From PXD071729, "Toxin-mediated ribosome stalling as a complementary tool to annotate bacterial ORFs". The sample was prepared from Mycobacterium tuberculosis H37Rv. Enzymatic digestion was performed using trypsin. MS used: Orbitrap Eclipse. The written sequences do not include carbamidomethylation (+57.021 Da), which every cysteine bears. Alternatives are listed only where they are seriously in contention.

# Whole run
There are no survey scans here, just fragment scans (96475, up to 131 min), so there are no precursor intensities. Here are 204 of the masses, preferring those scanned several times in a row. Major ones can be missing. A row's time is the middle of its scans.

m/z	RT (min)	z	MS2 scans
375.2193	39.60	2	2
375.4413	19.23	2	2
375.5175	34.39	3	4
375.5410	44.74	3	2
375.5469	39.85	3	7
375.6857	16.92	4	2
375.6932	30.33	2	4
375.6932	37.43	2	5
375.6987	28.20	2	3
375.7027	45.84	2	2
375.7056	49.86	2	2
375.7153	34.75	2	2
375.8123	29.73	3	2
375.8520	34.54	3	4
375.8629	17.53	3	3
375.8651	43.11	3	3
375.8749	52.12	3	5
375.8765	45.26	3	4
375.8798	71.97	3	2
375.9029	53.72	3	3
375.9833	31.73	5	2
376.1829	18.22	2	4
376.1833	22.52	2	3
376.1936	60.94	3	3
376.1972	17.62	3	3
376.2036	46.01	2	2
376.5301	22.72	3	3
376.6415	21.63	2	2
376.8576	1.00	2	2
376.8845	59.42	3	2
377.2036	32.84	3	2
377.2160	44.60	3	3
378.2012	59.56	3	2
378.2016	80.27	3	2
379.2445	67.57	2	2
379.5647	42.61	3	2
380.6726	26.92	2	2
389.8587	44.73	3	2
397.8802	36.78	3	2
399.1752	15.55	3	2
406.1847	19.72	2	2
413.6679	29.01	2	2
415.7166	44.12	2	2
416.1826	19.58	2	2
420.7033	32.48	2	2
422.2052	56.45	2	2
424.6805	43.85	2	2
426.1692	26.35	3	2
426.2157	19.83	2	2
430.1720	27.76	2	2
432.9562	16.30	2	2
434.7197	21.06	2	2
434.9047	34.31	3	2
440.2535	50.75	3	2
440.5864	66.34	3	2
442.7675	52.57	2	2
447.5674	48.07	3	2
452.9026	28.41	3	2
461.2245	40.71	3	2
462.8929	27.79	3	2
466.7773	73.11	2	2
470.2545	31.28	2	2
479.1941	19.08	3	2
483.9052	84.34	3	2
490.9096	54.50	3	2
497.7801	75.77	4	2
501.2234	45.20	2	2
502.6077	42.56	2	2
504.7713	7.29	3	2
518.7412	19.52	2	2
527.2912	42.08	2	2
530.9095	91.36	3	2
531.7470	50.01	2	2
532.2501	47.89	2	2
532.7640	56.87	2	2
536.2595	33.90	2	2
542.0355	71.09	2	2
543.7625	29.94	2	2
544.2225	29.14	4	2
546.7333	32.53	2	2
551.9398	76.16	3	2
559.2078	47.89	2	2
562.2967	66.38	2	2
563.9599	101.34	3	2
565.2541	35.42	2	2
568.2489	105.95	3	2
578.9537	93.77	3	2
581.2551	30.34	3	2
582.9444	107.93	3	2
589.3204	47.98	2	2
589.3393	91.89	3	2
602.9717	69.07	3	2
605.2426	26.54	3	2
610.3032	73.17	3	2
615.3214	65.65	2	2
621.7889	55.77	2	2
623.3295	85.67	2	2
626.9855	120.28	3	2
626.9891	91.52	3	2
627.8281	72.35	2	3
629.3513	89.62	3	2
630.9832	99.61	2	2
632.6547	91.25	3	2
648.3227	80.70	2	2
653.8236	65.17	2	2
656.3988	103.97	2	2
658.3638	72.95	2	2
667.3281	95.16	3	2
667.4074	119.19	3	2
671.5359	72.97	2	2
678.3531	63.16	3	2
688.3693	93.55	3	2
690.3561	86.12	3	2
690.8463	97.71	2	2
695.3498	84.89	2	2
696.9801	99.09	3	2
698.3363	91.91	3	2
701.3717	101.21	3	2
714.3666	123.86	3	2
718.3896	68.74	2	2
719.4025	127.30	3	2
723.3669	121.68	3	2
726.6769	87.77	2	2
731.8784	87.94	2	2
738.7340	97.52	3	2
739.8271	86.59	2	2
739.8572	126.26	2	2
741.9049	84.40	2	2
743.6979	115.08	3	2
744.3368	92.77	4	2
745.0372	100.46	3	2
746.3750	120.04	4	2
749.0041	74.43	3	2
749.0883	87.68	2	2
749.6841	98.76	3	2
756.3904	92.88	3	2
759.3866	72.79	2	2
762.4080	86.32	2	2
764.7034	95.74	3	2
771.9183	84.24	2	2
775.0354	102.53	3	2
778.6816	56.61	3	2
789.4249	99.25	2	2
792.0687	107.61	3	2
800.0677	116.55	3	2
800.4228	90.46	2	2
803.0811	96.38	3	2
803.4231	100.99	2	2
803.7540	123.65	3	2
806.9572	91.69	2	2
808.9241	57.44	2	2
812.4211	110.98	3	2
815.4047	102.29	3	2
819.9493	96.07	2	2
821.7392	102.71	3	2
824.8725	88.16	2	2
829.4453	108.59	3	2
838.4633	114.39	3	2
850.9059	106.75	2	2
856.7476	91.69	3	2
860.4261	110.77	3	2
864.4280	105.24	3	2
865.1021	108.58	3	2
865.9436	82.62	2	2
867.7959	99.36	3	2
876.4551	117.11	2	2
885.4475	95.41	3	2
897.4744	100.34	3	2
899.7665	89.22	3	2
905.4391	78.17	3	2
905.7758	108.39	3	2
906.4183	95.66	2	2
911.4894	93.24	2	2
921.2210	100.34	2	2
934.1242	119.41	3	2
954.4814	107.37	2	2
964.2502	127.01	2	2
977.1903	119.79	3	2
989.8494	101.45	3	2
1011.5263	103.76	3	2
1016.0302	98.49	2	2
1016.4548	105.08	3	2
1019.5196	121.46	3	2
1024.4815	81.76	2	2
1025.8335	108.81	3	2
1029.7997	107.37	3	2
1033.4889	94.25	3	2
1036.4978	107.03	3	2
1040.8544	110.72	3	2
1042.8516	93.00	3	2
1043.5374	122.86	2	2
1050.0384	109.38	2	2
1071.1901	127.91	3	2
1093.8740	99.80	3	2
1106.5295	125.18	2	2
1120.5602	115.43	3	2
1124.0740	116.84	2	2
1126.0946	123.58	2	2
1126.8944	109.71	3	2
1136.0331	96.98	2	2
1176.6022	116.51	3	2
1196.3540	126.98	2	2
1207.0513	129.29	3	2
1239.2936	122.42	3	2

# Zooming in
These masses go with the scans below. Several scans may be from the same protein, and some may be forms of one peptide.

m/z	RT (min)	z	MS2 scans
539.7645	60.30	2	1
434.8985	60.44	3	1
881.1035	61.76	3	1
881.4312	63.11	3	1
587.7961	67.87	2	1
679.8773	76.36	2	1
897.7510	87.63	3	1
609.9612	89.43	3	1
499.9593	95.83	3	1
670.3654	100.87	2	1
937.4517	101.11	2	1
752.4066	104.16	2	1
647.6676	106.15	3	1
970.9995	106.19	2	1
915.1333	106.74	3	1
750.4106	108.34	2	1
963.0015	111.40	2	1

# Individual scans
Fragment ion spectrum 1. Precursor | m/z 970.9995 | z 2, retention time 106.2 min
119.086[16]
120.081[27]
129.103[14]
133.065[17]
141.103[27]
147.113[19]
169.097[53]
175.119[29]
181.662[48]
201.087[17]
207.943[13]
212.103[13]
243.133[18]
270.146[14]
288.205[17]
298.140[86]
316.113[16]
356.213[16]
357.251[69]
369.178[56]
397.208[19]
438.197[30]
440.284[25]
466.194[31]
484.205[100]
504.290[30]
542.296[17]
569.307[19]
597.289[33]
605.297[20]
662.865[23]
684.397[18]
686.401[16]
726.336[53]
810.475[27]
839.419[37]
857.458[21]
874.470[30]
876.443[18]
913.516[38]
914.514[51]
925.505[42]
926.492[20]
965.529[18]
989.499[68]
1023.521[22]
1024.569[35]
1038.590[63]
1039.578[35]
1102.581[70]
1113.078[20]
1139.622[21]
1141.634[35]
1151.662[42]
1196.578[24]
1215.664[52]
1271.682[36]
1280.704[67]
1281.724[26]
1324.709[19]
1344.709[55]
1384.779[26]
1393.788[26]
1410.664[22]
Interpretation: PAEADLELLDELQM[Oxidation]PLK [99%]
Protein: Biotin synthase (bioB, P9WPQ7)
Peak identities:
129.103: y1-H2O
141.103: a2
147.113: y1
169.097: b2
201.087: int AE
243.133: int LE
270.146: a3
298.140: b3
316.113: int EAD
357.251: y3
369.178: b4
466.194: b5-H2O
484.205: b5
504.290: y4
597.289: b6
726.336: b7
810.475: y7-CH4SO
839.419: b8
874.470: y7
925.505: y8-CH4SO
989.499: y8
1038.590: y9-CH4SO
1102.581: y9
1151.662: y10-CH4SO
1196.578: b11
1215.664: y10
1280.704: y11-CH4SO
1344.709: y11
1393.788: y12-CH4SO

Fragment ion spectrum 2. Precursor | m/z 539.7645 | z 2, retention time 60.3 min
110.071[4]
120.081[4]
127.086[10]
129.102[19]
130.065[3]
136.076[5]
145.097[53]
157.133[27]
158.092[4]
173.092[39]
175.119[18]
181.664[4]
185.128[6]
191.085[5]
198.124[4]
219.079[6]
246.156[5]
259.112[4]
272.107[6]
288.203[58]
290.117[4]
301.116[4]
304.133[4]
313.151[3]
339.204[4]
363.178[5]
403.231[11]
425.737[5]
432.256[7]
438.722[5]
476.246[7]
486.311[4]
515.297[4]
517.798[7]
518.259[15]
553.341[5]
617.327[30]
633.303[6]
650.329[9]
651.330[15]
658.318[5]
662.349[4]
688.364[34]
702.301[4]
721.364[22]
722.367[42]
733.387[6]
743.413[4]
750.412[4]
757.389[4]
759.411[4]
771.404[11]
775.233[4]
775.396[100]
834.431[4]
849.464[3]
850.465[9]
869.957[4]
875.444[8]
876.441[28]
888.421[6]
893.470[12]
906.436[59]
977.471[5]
Interpretation: TAMSAVDDLR [99%]
Protein: Uncharacterized protein Rv1265 (Rv1265, P9WM49)
Peak identities:
145.097: a2
158.092: y1-NH3
173.092: b2
175.119: y1
191.085: int MS-CO
219.079: int MS
272.107: int AMS-H2O
288.203: y2
290.117: int AMS
304.133: b3
403.231: y3
518.259: y4
617.327: y5
688.364: y6
757.389: y7-H2O
775.396: y7
888.421: y8-H2O
906.436: y8
977.471: y9

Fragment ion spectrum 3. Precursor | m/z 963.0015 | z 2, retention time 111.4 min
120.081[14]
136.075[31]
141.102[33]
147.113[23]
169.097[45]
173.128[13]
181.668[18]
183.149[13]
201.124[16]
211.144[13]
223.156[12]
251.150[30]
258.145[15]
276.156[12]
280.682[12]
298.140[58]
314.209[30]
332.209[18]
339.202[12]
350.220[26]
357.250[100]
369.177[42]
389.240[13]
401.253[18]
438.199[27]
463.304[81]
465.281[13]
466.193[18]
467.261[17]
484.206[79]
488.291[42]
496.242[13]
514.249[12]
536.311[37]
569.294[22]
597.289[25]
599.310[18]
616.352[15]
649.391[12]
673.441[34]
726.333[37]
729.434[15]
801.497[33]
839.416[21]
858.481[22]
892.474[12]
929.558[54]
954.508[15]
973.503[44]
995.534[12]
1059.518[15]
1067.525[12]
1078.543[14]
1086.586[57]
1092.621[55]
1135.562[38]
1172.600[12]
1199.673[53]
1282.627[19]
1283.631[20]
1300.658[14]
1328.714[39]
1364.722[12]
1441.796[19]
Compared with scan 1, this peptide measures about 16.00 Da lighter. Recurring here: that scan's b3, b4, b5, b6, b7, b8, y1 and y3. Shifted by that mass: that scan's y4 to 488.291, y7 to 858.481, y8 to 973.503, y9 to 1086.586, y10 to 1199.673.
Interpretation: PAEADLELLDELQMPLK [99%]
Protein: Biotin synthase (bioB, P9WPQ7)
Peak identities:
141.102: a2
147.113: y1
169.097: b2
183.149: int PL-CO
211.144: int PL
298.140: b3
357.250: y3
369.177: b4
466.193: b5-H2O
484.206: b5
488.291: y4
569.294: a6
597.289: b6
616.352: y5
726.333: b7
729.434: y6
839.416: b8
858.481: y7
973.503: y8
1067.525: b10
1086.586: y9
1199.673: y10
1328.714: y11
1441.796: y12

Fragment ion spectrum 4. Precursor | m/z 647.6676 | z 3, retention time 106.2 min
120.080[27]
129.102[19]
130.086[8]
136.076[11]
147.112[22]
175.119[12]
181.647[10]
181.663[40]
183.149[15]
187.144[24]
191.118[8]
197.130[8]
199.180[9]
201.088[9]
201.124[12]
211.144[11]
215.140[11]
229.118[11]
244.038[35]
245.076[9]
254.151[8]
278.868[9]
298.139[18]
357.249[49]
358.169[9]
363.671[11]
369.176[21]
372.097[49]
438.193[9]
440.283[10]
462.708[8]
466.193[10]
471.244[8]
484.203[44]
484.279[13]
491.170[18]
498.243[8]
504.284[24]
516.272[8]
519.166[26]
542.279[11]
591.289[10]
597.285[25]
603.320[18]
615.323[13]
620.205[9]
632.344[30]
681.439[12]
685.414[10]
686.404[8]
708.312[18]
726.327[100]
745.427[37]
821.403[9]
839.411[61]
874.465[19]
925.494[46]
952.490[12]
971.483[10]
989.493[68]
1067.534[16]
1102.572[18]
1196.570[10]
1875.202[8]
The same neutral mass as scan 1, in a different charge state and at about the same time. The peaks in common include scan 1's b8, b11, y1, y3, y4, y7, y8 and y9.
Interpretation: PAEADLELLDELQM[Oxidation]PLK [99%]
Protein: Biotin synthase (bioB, P9WPQ7)
Peak identities:
129.102: y1-H2O
130.086: y1-NH3
147.112: y1
183.149: int PL-CO
201.088: int AE
201.124: int DL-CO
211.144: int PL
229.118: int DL
245.076: int DE
298.139: b3
357.249: y3
369.176: b4
440.283: y4-CH4SO
466.193: b5-H2O
471.244: int DLEL
484.203: b5
504.284: y4
597.285: b6
615.323: y5-NH3
632.344: y5
708.312: b7-H2O
726.327: b7
745.427: y6
821.403: b8-H2O
839.411: b8
874.465: y7
925.494: y8-CH4SO
952.490: b9
971.483: y8-H2O
989.493: y8
1067.534: b10
1102.572: y9
1196.570: b11

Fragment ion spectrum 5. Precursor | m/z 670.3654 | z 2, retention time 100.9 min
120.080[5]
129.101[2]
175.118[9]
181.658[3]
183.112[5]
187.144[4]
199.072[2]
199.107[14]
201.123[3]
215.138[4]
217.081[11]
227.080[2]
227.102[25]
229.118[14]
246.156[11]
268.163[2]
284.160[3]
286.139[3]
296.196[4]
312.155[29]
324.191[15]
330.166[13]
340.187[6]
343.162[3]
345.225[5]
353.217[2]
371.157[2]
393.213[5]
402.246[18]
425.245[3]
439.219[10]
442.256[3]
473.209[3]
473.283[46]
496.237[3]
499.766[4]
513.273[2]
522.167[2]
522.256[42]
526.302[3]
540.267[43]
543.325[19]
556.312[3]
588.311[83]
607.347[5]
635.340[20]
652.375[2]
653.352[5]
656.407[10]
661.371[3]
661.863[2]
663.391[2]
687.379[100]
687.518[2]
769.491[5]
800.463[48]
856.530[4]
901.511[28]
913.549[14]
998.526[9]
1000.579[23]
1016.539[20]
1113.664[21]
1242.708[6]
Interpretation: [Gln->pyro-Glu]-QVLDTLVDAGVAR [99%]
Protein: Uncharacterized protein Rv1265 (Rv1265, P9WM49)
Peak identities:
175.118: y1
183.112: a2
187.144: int TL-CO
199.072: int DT-H2O
201.123: int LD-CO
215.138: int TL
217.081: int DT
229.118: int LD
246.156: y2
286.139: int VDA
296.196: a3
312.155: int LDT-H2O
324.191: b3
330.166: int LDT
343.162: int VDAG
345.225: y3
402.246: y4
439.219: b4
442.256: y9-H2O^2+
473.283: y5
499.766: y10-H2O^2+
522.256: b5-H2O
540.267: b5
556.312: y11-H2O^2+
588.311: y6
635.340: b6-H2O
653.352: b6
687.379: y7
800.463: y8
901.511: y9
998.526: y10-H2O
1016.539: y10

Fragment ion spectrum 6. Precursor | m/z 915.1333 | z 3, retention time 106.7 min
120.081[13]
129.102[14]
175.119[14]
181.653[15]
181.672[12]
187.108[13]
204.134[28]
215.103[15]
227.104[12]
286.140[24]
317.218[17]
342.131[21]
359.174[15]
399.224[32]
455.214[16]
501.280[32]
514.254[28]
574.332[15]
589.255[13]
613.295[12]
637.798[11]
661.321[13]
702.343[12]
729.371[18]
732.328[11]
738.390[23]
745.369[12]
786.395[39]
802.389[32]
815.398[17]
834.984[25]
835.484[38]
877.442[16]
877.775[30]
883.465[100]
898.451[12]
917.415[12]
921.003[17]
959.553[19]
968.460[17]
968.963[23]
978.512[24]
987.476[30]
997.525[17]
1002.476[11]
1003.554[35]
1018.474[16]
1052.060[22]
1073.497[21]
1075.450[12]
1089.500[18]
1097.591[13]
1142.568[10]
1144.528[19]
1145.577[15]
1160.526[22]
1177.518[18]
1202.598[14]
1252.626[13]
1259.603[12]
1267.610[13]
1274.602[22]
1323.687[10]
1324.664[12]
Interpretation: LPEDWFDGDPTVIVDREEITVIGK [90%]
Protein: Uncharacterized protein Rv1265 (Rv1265, P9WM49)
Peak identities:
120.081: immonium F
129.102: y1-H2O
187.108: y2-NH3
204.134: y2
317.218: y3
455.214: b4
834.984: y15^2+
835.484: y15^2+ isotope
877.442: y23^3+
877.775: y23^3+ isotope
921.003: y17^2+
978.512: y18^2+
1052.060: y19^2+
1075.450: b9
1202.598: y21^2+
Looks chimeric with: NMITGAAQMDGAILVVAATDGPM[Oxidation]PQTR, charge 3, m/z 915.78; its peaks: y1 175.119, b3 359.174, y4 501.280, y6 745.369, y7 802.389, y8 917.415, y10 1089.500, y12 1259.603

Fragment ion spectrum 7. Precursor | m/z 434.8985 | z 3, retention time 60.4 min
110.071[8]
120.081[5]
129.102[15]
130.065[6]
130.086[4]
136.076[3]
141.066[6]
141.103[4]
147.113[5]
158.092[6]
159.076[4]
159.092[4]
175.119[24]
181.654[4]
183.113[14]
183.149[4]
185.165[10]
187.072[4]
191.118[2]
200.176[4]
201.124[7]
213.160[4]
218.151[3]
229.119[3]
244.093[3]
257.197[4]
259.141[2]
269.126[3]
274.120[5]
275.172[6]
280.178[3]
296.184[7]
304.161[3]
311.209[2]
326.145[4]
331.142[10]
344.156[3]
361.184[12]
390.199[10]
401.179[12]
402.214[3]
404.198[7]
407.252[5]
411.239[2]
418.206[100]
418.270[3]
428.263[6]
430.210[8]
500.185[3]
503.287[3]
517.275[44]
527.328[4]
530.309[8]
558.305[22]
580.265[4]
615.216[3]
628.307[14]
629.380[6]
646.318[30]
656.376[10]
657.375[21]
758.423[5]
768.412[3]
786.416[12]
Interpretation: KVSWGVEVGGER [99%]
Protein: Uncharacterized protein Rv1265 (Rv1265, P9WM49)
Peak identities:
158.092: y1-NH3
159.076: int GE-CO
159.092: immonium W
175.119: y1
187.072: int GE
200.176: a2
201.124: int VE-CO
229.119: int VE
244.093: int GGE
259.141: y5^2+
274.120: int SW
304.161: y2
331.142: int SWG
344.156: y3-NH3
361.184: y3
401.179: y4-NH3
418.206: y4
430.210: int VSWG
517.275: y5
530.309: a5
558.305: b5
628.307: y6-H2O
629.380: a6
646.318: y6
657.375: b6
758.423: a7
768.412: b7-H2O
786.416: b7

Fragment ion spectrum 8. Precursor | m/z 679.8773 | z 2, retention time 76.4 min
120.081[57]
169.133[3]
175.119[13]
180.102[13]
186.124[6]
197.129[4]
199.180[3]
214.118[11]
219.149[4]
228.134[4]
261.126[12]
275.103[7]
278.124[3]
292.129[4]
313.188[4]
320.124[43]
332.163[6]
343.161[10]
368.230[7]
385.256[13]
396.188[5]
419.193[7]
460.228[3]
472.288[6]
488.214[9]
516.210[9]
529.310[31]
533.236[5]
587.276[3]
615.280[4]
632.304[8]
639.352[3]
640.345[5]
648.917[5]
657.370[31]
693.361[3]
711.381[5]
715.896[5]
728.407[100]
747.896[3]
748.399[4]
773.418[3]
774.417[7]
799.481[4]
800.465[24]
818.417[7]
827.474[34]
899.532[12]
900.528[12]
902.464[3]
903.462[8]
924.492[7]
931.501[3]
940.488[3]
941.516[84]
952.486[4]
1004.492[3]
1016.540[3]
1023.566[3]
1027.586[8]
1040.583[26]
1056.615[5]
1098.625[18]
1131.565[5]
Interpretation: LM[Oxidation]AQVAAGIEAIR [90%]
Protein: Biotin synthase (bioB, P9WPQ7)
Peak identities:
175.119: y1
197.129: b2-CH4SO
261.126: b2
332.163: b3
800.465: y8
899.532: y9
900.528: y9 isotope
1027.586: y10
1098.625: y11
Looks chimeric with: DGFVNVAQGSPLR, charge 2, m/z 680.35; its peaks: b3 320.124, y3 385.256, b4 419.193, y4 472.288, y5 529.310, b5 533.236, b6 632.304, y6 657.370, y7 728.407, y8 827.474, y9 941.516, y10 1040.583

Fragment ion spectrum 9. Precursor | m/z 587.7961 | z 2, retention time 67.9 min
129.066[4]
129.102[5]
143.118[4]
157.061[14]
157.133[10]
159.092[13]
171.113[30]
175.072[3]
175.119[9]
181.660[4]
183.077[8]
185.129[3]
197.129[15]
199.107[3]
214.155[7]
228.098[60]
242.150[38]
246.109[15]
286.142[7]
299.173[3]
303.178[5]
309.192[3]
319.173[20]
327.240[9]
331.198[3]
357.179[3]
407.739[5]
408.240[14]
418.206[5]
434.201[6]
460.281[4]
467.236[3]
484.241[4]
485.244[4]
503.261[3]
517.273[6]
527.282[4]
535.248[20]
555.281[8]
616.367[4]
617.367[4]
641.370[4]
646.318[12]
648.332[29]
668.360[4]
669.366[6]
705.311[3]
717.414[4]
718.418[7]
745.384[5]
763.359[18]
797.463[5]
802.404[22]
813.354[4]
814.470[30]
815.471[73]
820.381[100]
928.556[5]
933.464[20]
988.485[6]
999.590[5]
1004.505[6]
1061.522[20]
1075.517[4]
Against scan 7, this peptide measures about 128.10 Da lighter. Recurring here: scan 7's y1, y4, y5 and y6.
Interpretation: VSWGVEVGGER [90%]
Protein: Uncharacterized protein Rv1265 (Rv1265, P9WM49)
Peak identities:
159.092: immonium W
175.119: y1
418.206: y4
517.273: y5
646.318: y6
745.384: y7
802.404: y8
988.485: y9
1075.517: y10
Looks chimeric with: LGALGDLTDSGR, charge 2, m/z 587.81; its peaks: b2 171.113, b3 242.150, y3 319.173, y4 434.201, b6 527.282, y5 535.248, y6 648.332, y7 763.359, y8 820.381, y9 933.464, y10 1004.505, y11 1061.522

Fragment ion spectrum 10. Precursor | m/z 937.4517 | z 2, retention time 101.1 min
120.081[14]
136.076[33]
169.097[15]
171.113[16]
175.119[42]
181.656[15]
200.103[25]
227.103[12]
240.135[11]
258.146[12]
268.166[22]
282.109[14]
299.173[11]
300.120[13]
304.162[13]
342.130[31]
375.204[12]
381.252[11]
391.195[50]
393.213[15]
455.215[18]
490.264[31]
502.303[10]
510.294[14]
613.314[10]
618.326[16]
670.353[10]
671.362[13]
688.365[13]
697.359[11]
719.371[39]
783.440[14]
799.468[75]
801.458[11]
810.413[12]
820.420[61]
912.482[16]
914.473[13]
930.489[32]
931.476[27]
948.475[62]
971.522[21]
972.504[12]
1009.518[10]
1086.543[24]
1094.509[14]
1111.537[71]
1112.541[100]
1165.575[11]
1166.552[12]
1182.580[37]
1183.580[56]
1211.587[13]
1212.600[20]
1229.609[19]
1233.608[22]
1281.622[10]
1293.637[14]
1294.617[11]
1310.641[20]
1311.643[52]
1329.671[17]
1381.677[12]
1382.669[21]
Interpretation: LPEDWFDGDPTVIVDR [90%]
Protein: Uncharacterized protein Rv1265 (Rv1265, P9WM49)
Peak identities:
120.081: immonium F
175.119: y1
455.215: b4
502.303: y4
799.468: y7
971.522: y9
1086.543: y10
1233.608: y11
Looks chimeric with: LGSYPAVLEPDSVVAQAYQTTQVSER, charge 3, m/z 936.81; its peaks: b2 171.113, b3 258.146, y2 304.162, y3 391.195, y4 490.264, b7 688.365, y6 719.371, y7 820.420, b9 930.489, y8 948.475, y9 1111.537, y10 1182.580, b12 1229.609, y11 1310.641, y12 1381.677

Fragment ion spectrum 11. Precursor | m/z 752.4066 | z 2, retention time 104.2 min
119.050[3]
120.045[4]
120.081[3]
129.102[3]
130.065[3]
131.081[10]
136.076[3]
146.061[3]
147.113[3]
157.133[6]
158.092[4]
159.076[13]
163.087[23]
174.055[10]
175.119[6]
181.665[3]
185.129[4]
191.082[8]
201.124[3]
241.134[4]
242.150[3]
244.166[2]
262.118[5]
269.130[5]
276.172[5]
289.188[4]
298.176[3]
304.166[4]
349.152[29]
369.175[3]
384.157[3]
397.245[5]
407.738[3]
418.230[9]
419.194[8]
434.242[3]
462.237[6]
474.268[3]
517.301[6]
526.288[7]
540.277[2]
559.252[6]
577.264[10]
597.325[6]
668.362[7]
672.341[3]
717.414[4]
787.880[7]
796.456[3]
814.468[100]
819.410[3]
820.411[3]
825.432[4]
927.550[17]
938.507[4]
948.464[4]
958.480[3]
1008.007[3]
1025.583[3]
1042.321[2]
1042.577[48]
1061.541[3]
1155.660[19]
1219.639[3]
Interpretation: SAW[Trp->Kynurenin]LDIPSLVEAAK [90%]
Protein: Biotin synthase (bioB, P9WPQ7)
Peak identities:
129.102: y1-H2O
131.081: a2
147.113: y1
159.076: b2
201.124: y2-NH3
262.118: int AW[Trp->Kynurenin]
276.172: int W[Trp->Kynurenin]L-CO
289.188: y3
298.176: int IPS
304.166: int W[Trp->Kynurenin]L
349.152: b3
397.245: int PSLV
407.738: y8^2+
418.230: y4
419.194: int W[Trp->Kynurenin]LD
434.242: a4
462.237: b4
517.301: y5
526.288: int PSLVE
559.252: b5-H2O
577.264: b5
597.325: int PSLVEA
672.341: b6-H2O
717.414: y7
796.456: y8-H2O
814.468: y8
927.550: y9
1042.577: y10
1155.660: y11

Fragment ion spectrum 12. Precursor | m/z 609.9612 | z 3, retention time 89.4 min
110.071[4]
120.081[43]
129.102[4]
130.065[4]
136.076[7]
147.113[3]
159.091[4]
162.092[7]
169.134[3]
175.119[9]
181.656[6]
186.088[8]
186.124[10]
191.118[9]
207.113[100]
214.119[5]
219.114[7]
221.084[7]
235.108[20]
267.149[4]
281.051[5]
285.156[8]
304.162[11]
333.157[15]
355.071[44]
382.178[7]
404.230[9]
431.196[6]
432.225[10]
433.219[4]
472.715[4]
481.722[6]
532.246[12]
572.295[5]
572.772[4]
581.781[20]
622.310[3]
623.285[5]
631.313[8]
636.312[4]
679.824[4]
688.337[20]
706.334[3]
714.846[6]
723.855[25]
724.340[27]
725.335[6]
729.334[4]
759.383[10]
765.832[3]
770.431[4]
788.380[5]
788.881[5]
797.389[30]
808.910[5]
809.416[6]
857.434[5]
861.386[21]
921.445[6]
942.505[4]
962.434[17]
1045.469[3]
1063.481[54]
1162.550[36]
Interpretation: SFFANVVTTHTW[Trp->Kynurenin]EER [90%]
Protein: Biotin synthase (bioB, P9WPQ7)
Peak identities:
110.071: immonium H
120.081: immonium F
159.091: immonium W
175.119: y1
186.088: int AN
186.124: int NV-CO
191.118: int FA-CO
207.113: a2
214.119: int NV
219.114: int FA
235.108: b2
285.156: int ANV
304.162: y2
333.157: int FAN
382.178: b3
431.196: y6^2+
432.225: int FANV
472.715: y7-H2O^2+
481.722: y7^2+
532.246: y8^2+
572.772: y9-H2O^2+
581.781: y9^2+
622.310: y10-H2O^2+
623.285: y4
631.313: y10^2+
679.824: y11-NH3^2+
688.337: y11^2+
714.846: y12-H2O^2+
723.855: y12^2+
788.380: y13-H2O^2+
788.881: y13-NH3^2+
797.389: y13^2+
861.386: y6
962.434: y7
1045.469: y8-H2O
1063.481: y8
1162.550: y9

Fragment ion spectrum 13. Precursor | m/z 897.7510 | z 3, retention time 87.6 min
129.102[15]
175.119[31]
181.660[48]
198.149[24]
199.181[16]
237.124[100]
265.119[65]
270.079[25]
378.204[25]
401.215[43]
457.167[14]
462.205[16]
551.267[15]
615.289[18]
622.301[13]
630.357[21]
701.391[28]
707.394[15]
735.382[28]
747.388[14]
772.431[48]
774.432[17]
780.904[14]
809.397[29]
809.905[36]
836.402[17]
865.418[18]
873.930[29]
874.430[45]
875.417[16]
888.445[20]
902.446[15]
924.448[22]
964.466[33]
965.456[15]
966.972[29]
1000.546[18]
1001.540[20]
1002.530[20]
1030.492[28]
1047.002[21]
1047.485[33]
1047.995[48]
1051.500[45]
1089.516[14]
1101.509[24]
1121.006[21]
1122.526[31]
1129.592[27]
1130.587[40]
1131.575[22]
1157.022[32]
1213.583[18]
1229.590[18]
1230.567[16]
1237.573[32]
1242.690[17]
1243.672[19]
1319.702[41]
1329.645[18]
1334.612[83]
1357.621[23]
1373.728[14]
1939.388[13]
Interpretation: YGRPGGWQQAQQPDASGAAEWFAGR [90%]
Protein: Uncharacterized protein Rv1265 (Rv1265, P9WM49)
Peak identities:
175.119: y1
551.267: b10^2+
615.289: b11^2+
836.402: y7
964.466: y9
1030.492: b9
1051.500: y10
1101.509: b10
1122.526: y11
1229.590: b11
1230.567: b23^2+
1237.573: y12
1329.645: a12
1334.612: y13
1357.621: b12
Looks chimeric with: TYLAM[Oxidation]CSVEGGMEIEEVAATKPER, charge 3, m/z 896.42; its peaks: b2 265.119, b3 378.204, y3 401.215, y5 630.357, y6 701.391, y7 772.431, y9 1000.546, y10 1129.592

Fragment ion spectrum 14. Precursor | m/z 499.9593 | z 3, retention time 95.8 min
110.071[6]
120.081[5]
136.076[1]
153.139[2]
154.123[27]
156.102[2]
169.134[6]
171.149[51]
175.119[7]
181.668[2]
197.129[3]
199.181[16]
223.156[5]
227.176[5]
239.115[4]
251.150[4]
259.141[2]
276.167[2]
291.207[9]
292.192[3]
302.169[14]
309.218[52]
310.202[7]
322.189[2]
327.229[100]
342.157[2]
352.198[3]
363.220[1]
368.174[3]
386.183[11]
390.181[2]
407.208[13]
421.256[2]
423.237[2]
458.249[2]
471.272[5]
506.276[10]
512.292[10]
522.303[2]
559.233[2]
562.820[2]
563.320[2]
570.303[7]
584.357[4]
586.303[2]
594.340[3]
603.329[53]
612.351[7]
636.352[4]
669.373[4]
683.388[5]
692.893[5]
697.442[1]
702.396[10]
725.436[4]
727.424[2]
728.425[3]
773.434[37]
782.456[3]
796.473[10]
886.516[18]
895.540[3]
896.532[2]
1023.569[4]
Interpretation: ILFTHIAVPVMTR [99%]
Protein: Uncharacterized protein Rv1265 (Rv1265, P9WM49)
Peak identities:
110.071: immonium H
120.081: immonium F
169.134: int VP-CO
175.119: y1
197.129: int VP
199.181: a2
223.156: int HI-CO
227.176: b2
239.115: int TH
251.150: int HI
259.141: y2-NH3
276.167: y2
302.169: y5^2+
322.189: int HIA
352.198: int THI
363.220: b6^2+
368.174: int FTH-H2O
386.183: int FTH
390.181: y3-NH3
407.208: y3
421.256: int HIAV
423.237: int THIA
506.276: y4
512.292: y9^2+
562.820: y10^2+
563.320: y10^2+ isotope
584.357: a5
586.303: y5-NH3
594.340: b5-H2O
603.329: y5
612.351: b5
636.352: y11^2+
692.893: y12^2+
697.442: a6
702.396: y6
725.436: b6
773.434: y7
796.473: b7
886.516: y8
895.540: b8
1023.569: y9

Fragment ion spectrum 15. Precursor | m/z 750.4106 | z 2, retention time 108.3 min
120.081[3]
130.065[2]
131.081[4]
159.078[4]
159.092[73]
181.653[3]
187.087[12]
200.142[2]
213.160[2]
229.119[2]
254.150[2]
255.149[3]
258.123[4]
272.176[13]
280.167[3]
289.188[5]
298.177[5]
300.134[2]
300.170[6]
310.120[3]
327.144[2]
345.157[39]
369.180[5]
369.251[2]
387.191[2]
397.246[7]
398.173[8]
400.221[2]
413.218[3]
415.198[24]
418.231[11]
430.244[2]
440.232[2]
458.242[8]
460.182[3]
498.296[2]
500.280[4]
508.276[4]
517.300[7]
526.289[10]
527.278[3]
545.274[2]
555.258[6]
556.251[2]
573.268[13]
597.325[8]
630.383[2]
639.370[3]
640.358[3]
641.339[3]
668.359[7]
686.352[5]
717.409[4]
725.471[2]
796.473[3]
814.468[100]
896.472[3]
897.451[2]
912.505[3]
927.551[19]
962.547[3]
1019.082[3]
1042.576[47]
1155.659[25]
Relative to scan 11, the neutral mass is about 3.99 Da lighter. Recurring here: scan 11's y3, y4, y5, y7, y8, y9, y10 and y11. Shifted by that mass: that scan's b3 to 345.157, b4 to 458.242, b5 to 573.268.
Interpretation: SAWLDIPSLVEAAK [99%]
Protein: Biotin synthase (bioB, P9WPQ7)
Peak identities:
131.081: a2
159.078: b2
159.092: immonium W
213.160: int LV
229.119: int LD
258.123: int AW
272.176: int WL-CO
280.167: int IPS-H2O
289.188: y3
298.177: int IPS
300.170: int WL
327.144: b3-H2O
345.157: b3
397.246: int PSLV
400.221: y4-H2O
415.198: int WLD
418.231: y4
430.244: a4
440.232: b4-H2O
458.242: b4
517.300: y5
526.289: int PSLVE
545.274: a5
555.258: b5-H2O
573.268: b5
597.325: int PSLVEA
630.383: y6
686.352: b6
717.409: y7
814.468: y8
927.551: y9
1042.576: y10
1155.659: y11

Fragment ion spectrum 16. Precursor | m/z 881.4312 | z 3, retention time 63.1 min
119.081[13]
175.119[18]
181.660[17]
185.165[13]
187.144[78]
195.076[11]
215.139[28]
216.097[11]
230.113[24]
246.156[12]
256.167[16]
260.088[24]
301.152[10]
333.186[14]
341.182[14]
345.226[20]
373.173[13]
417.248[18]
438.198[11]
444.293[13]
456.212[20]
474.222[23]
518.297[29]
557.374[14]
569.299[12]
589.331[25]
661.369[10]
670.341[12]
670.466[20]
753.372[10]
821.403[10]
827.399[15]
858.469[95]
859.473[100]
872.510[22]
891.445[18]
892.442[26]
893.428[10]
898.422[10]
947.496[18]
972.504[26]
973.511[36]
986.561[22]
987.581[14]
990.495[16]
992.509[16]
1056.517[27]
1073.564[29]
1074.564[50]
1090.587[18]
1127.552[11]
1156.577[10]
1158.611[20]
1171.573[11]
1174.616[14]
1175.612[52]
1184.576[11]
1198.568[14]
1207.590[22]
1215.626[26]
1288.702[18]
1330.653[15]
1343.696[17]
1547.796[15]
Interpretation: TQAATRPTNDAGQDGGN[Deamidated]NSDILVVAR [90%]; TQAATRPTNDAGQDGGNN[Deamidated]SDILVVAR [5%]
Localization is not certain.
Protein: Biotin synthase (bioB, P9WPQ7)
Peak identities, assuming the first:
175.119: y1
230.113: b2
246.156: y2
301.152: b3
345.226: y3
444.293: y4
456.212: b5-NH3
557.374: y5
670.466: y6
872.510: y8
986.561: y9
1056.517: b10
1127.552: b11
1156.577: a12
1158.611: y11
1171.573: y23^2+
1184.576: b12
1198.568: y24-NH3^2+
1215.626: y12
1330.653: y13

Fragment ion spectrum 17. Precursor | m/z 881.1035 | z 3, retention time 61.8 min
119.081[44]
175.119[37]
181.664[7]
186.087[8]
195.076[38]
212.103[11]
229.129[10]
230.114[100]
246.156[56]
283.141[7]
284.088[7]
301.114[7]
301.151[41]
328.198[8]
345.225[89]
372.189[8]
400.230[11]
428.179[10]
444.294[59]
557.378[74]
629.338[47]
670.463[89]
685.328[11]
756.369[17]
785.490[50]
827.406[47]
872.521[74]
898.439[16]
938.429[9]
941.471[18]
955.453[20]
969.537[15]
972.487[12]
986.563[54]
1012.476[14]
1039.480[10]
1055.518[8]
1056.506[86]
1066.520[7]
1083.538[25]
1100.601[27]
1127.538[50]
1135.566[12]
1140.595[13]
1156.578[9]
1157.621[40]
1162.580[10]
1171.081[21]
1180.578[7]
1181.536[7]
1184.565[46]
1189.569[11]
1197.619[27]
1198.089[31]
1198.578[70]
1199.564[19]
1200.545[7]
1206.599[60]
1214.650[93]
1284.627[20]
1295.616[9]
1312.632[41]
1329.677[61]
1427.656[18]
Relative to scan 16, this peptide measures about 0.98 Da lighter. Recurring here: that scan's y1, y2, y3, y4, y5, y6, y8 and y9. Moved by the same mass, divided by the ion's charge: scan 16's y11 to 1157.621, y12 to 1214.650, y13 to 1329.677, y23^2+ to 1171.081.
Interpretation: TQAATRPTNDAGQDGGNNSDILVVAR [99%]
Protein: Biotin synthase (bioB, P9WPQ7)
Peak identities:
175.119: y1
186.087: int GQ
212.103: b2-H2O
229.129: y2-NH3
230.114: b2
246.156: y2
283.141: b3-H2O
301.114: int NDA
301.151: b3
328.198: y3-NH3
345.225: y3
372.189: b4
400.230: int AATR
428.179: int PTND
444.294: y4
557.378: y5
629.338: b6
670.463: y6
785.490: y7
872.521: y8
969.537: y9-NH3
986.563: y9
1039.480: b10-NH3
1056.506: b10
1100.601: y10
1127.538: b11
1135.566: y22^2+
1140.595: y11-NH3
1156.578: a12
1157.621: y11
1171.081: y23^2+
1184.565: b12
1189.569: b24-H2O^2+
1197.619: y12-NH3
1198.089: y24-NH3^2+
1198.578: b24^2+
1206.599: y24^2+
1214.650: y12
1284.627: a13
1312.632: b13
1329.677: y13
1427.656: b14

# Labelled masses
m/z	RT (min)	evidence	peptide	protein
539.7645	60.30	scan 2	TAMSAVDDLR	Rv1265
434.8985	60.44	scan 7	KVSWGVEVGGER	Rv1265
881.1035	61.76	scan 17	TQAATRPTNDAGQDGGNNSDILVVAR	bioB
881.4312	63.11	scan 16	TQAATRPTNDAGQDGGN[Deamidated]NSDILVVAR (site uncertain)	bioB
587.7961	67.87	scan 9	VSWGVEVGGER	Rv1265
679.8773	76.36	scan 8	LM[Oxidation]AQVAAGIEAIR	bioB
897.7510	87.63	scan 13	YGRPGGWQQAQQPDASGAAEWFAGR	Rv1265
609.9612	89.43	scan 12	SFFANVVTTHTW[Trp->Kynurenin]EER	bioB
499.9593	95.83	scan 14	ILFTHIAVPVMTR	Rv1265
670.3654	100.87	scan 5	[Gln->pyro-Glu]-QVLDTLVDAGVAR	Rv1265
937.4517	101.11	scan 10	LPEDWFDGDPTVIVDR	Rv1265
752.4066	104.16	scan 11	SAW[Trp->Kynurenin]LDIPSLVEAAK	bioB
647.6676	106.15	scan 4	PAEADLELLDELQM[Oxidation]PLK	bioB
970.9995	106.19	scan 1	PAEADLELLDELQM[Oxidation]PLK	bioB
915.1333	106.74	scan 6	LPEDWFDGDPTVIVDREEITVIGK	Rv1265
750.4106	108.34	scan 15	SAWLDIPSLVEAAK	bioB
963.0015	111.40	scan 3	PAEADLELLDELQMPLK	bioB

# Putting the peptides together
- Scans 1, 3, 4, 8, 11, 12, 15, 16 and 17: 5 peptides of Biotin synthase (bioB, P9WPQ7). These scans cover residues 2-27, 104-117, 140-152, 191-205 and 327-343 of its 349 residues.
- Scans 2, 5, 6, 7, 9, 10, 13 and 14: 8 peptides of Uncharacterized protein Rv1265 (Rv1265, P9WM49). These scans cover residues 48-96, 140-164, 171-183 and 209-218 of its 226 residues.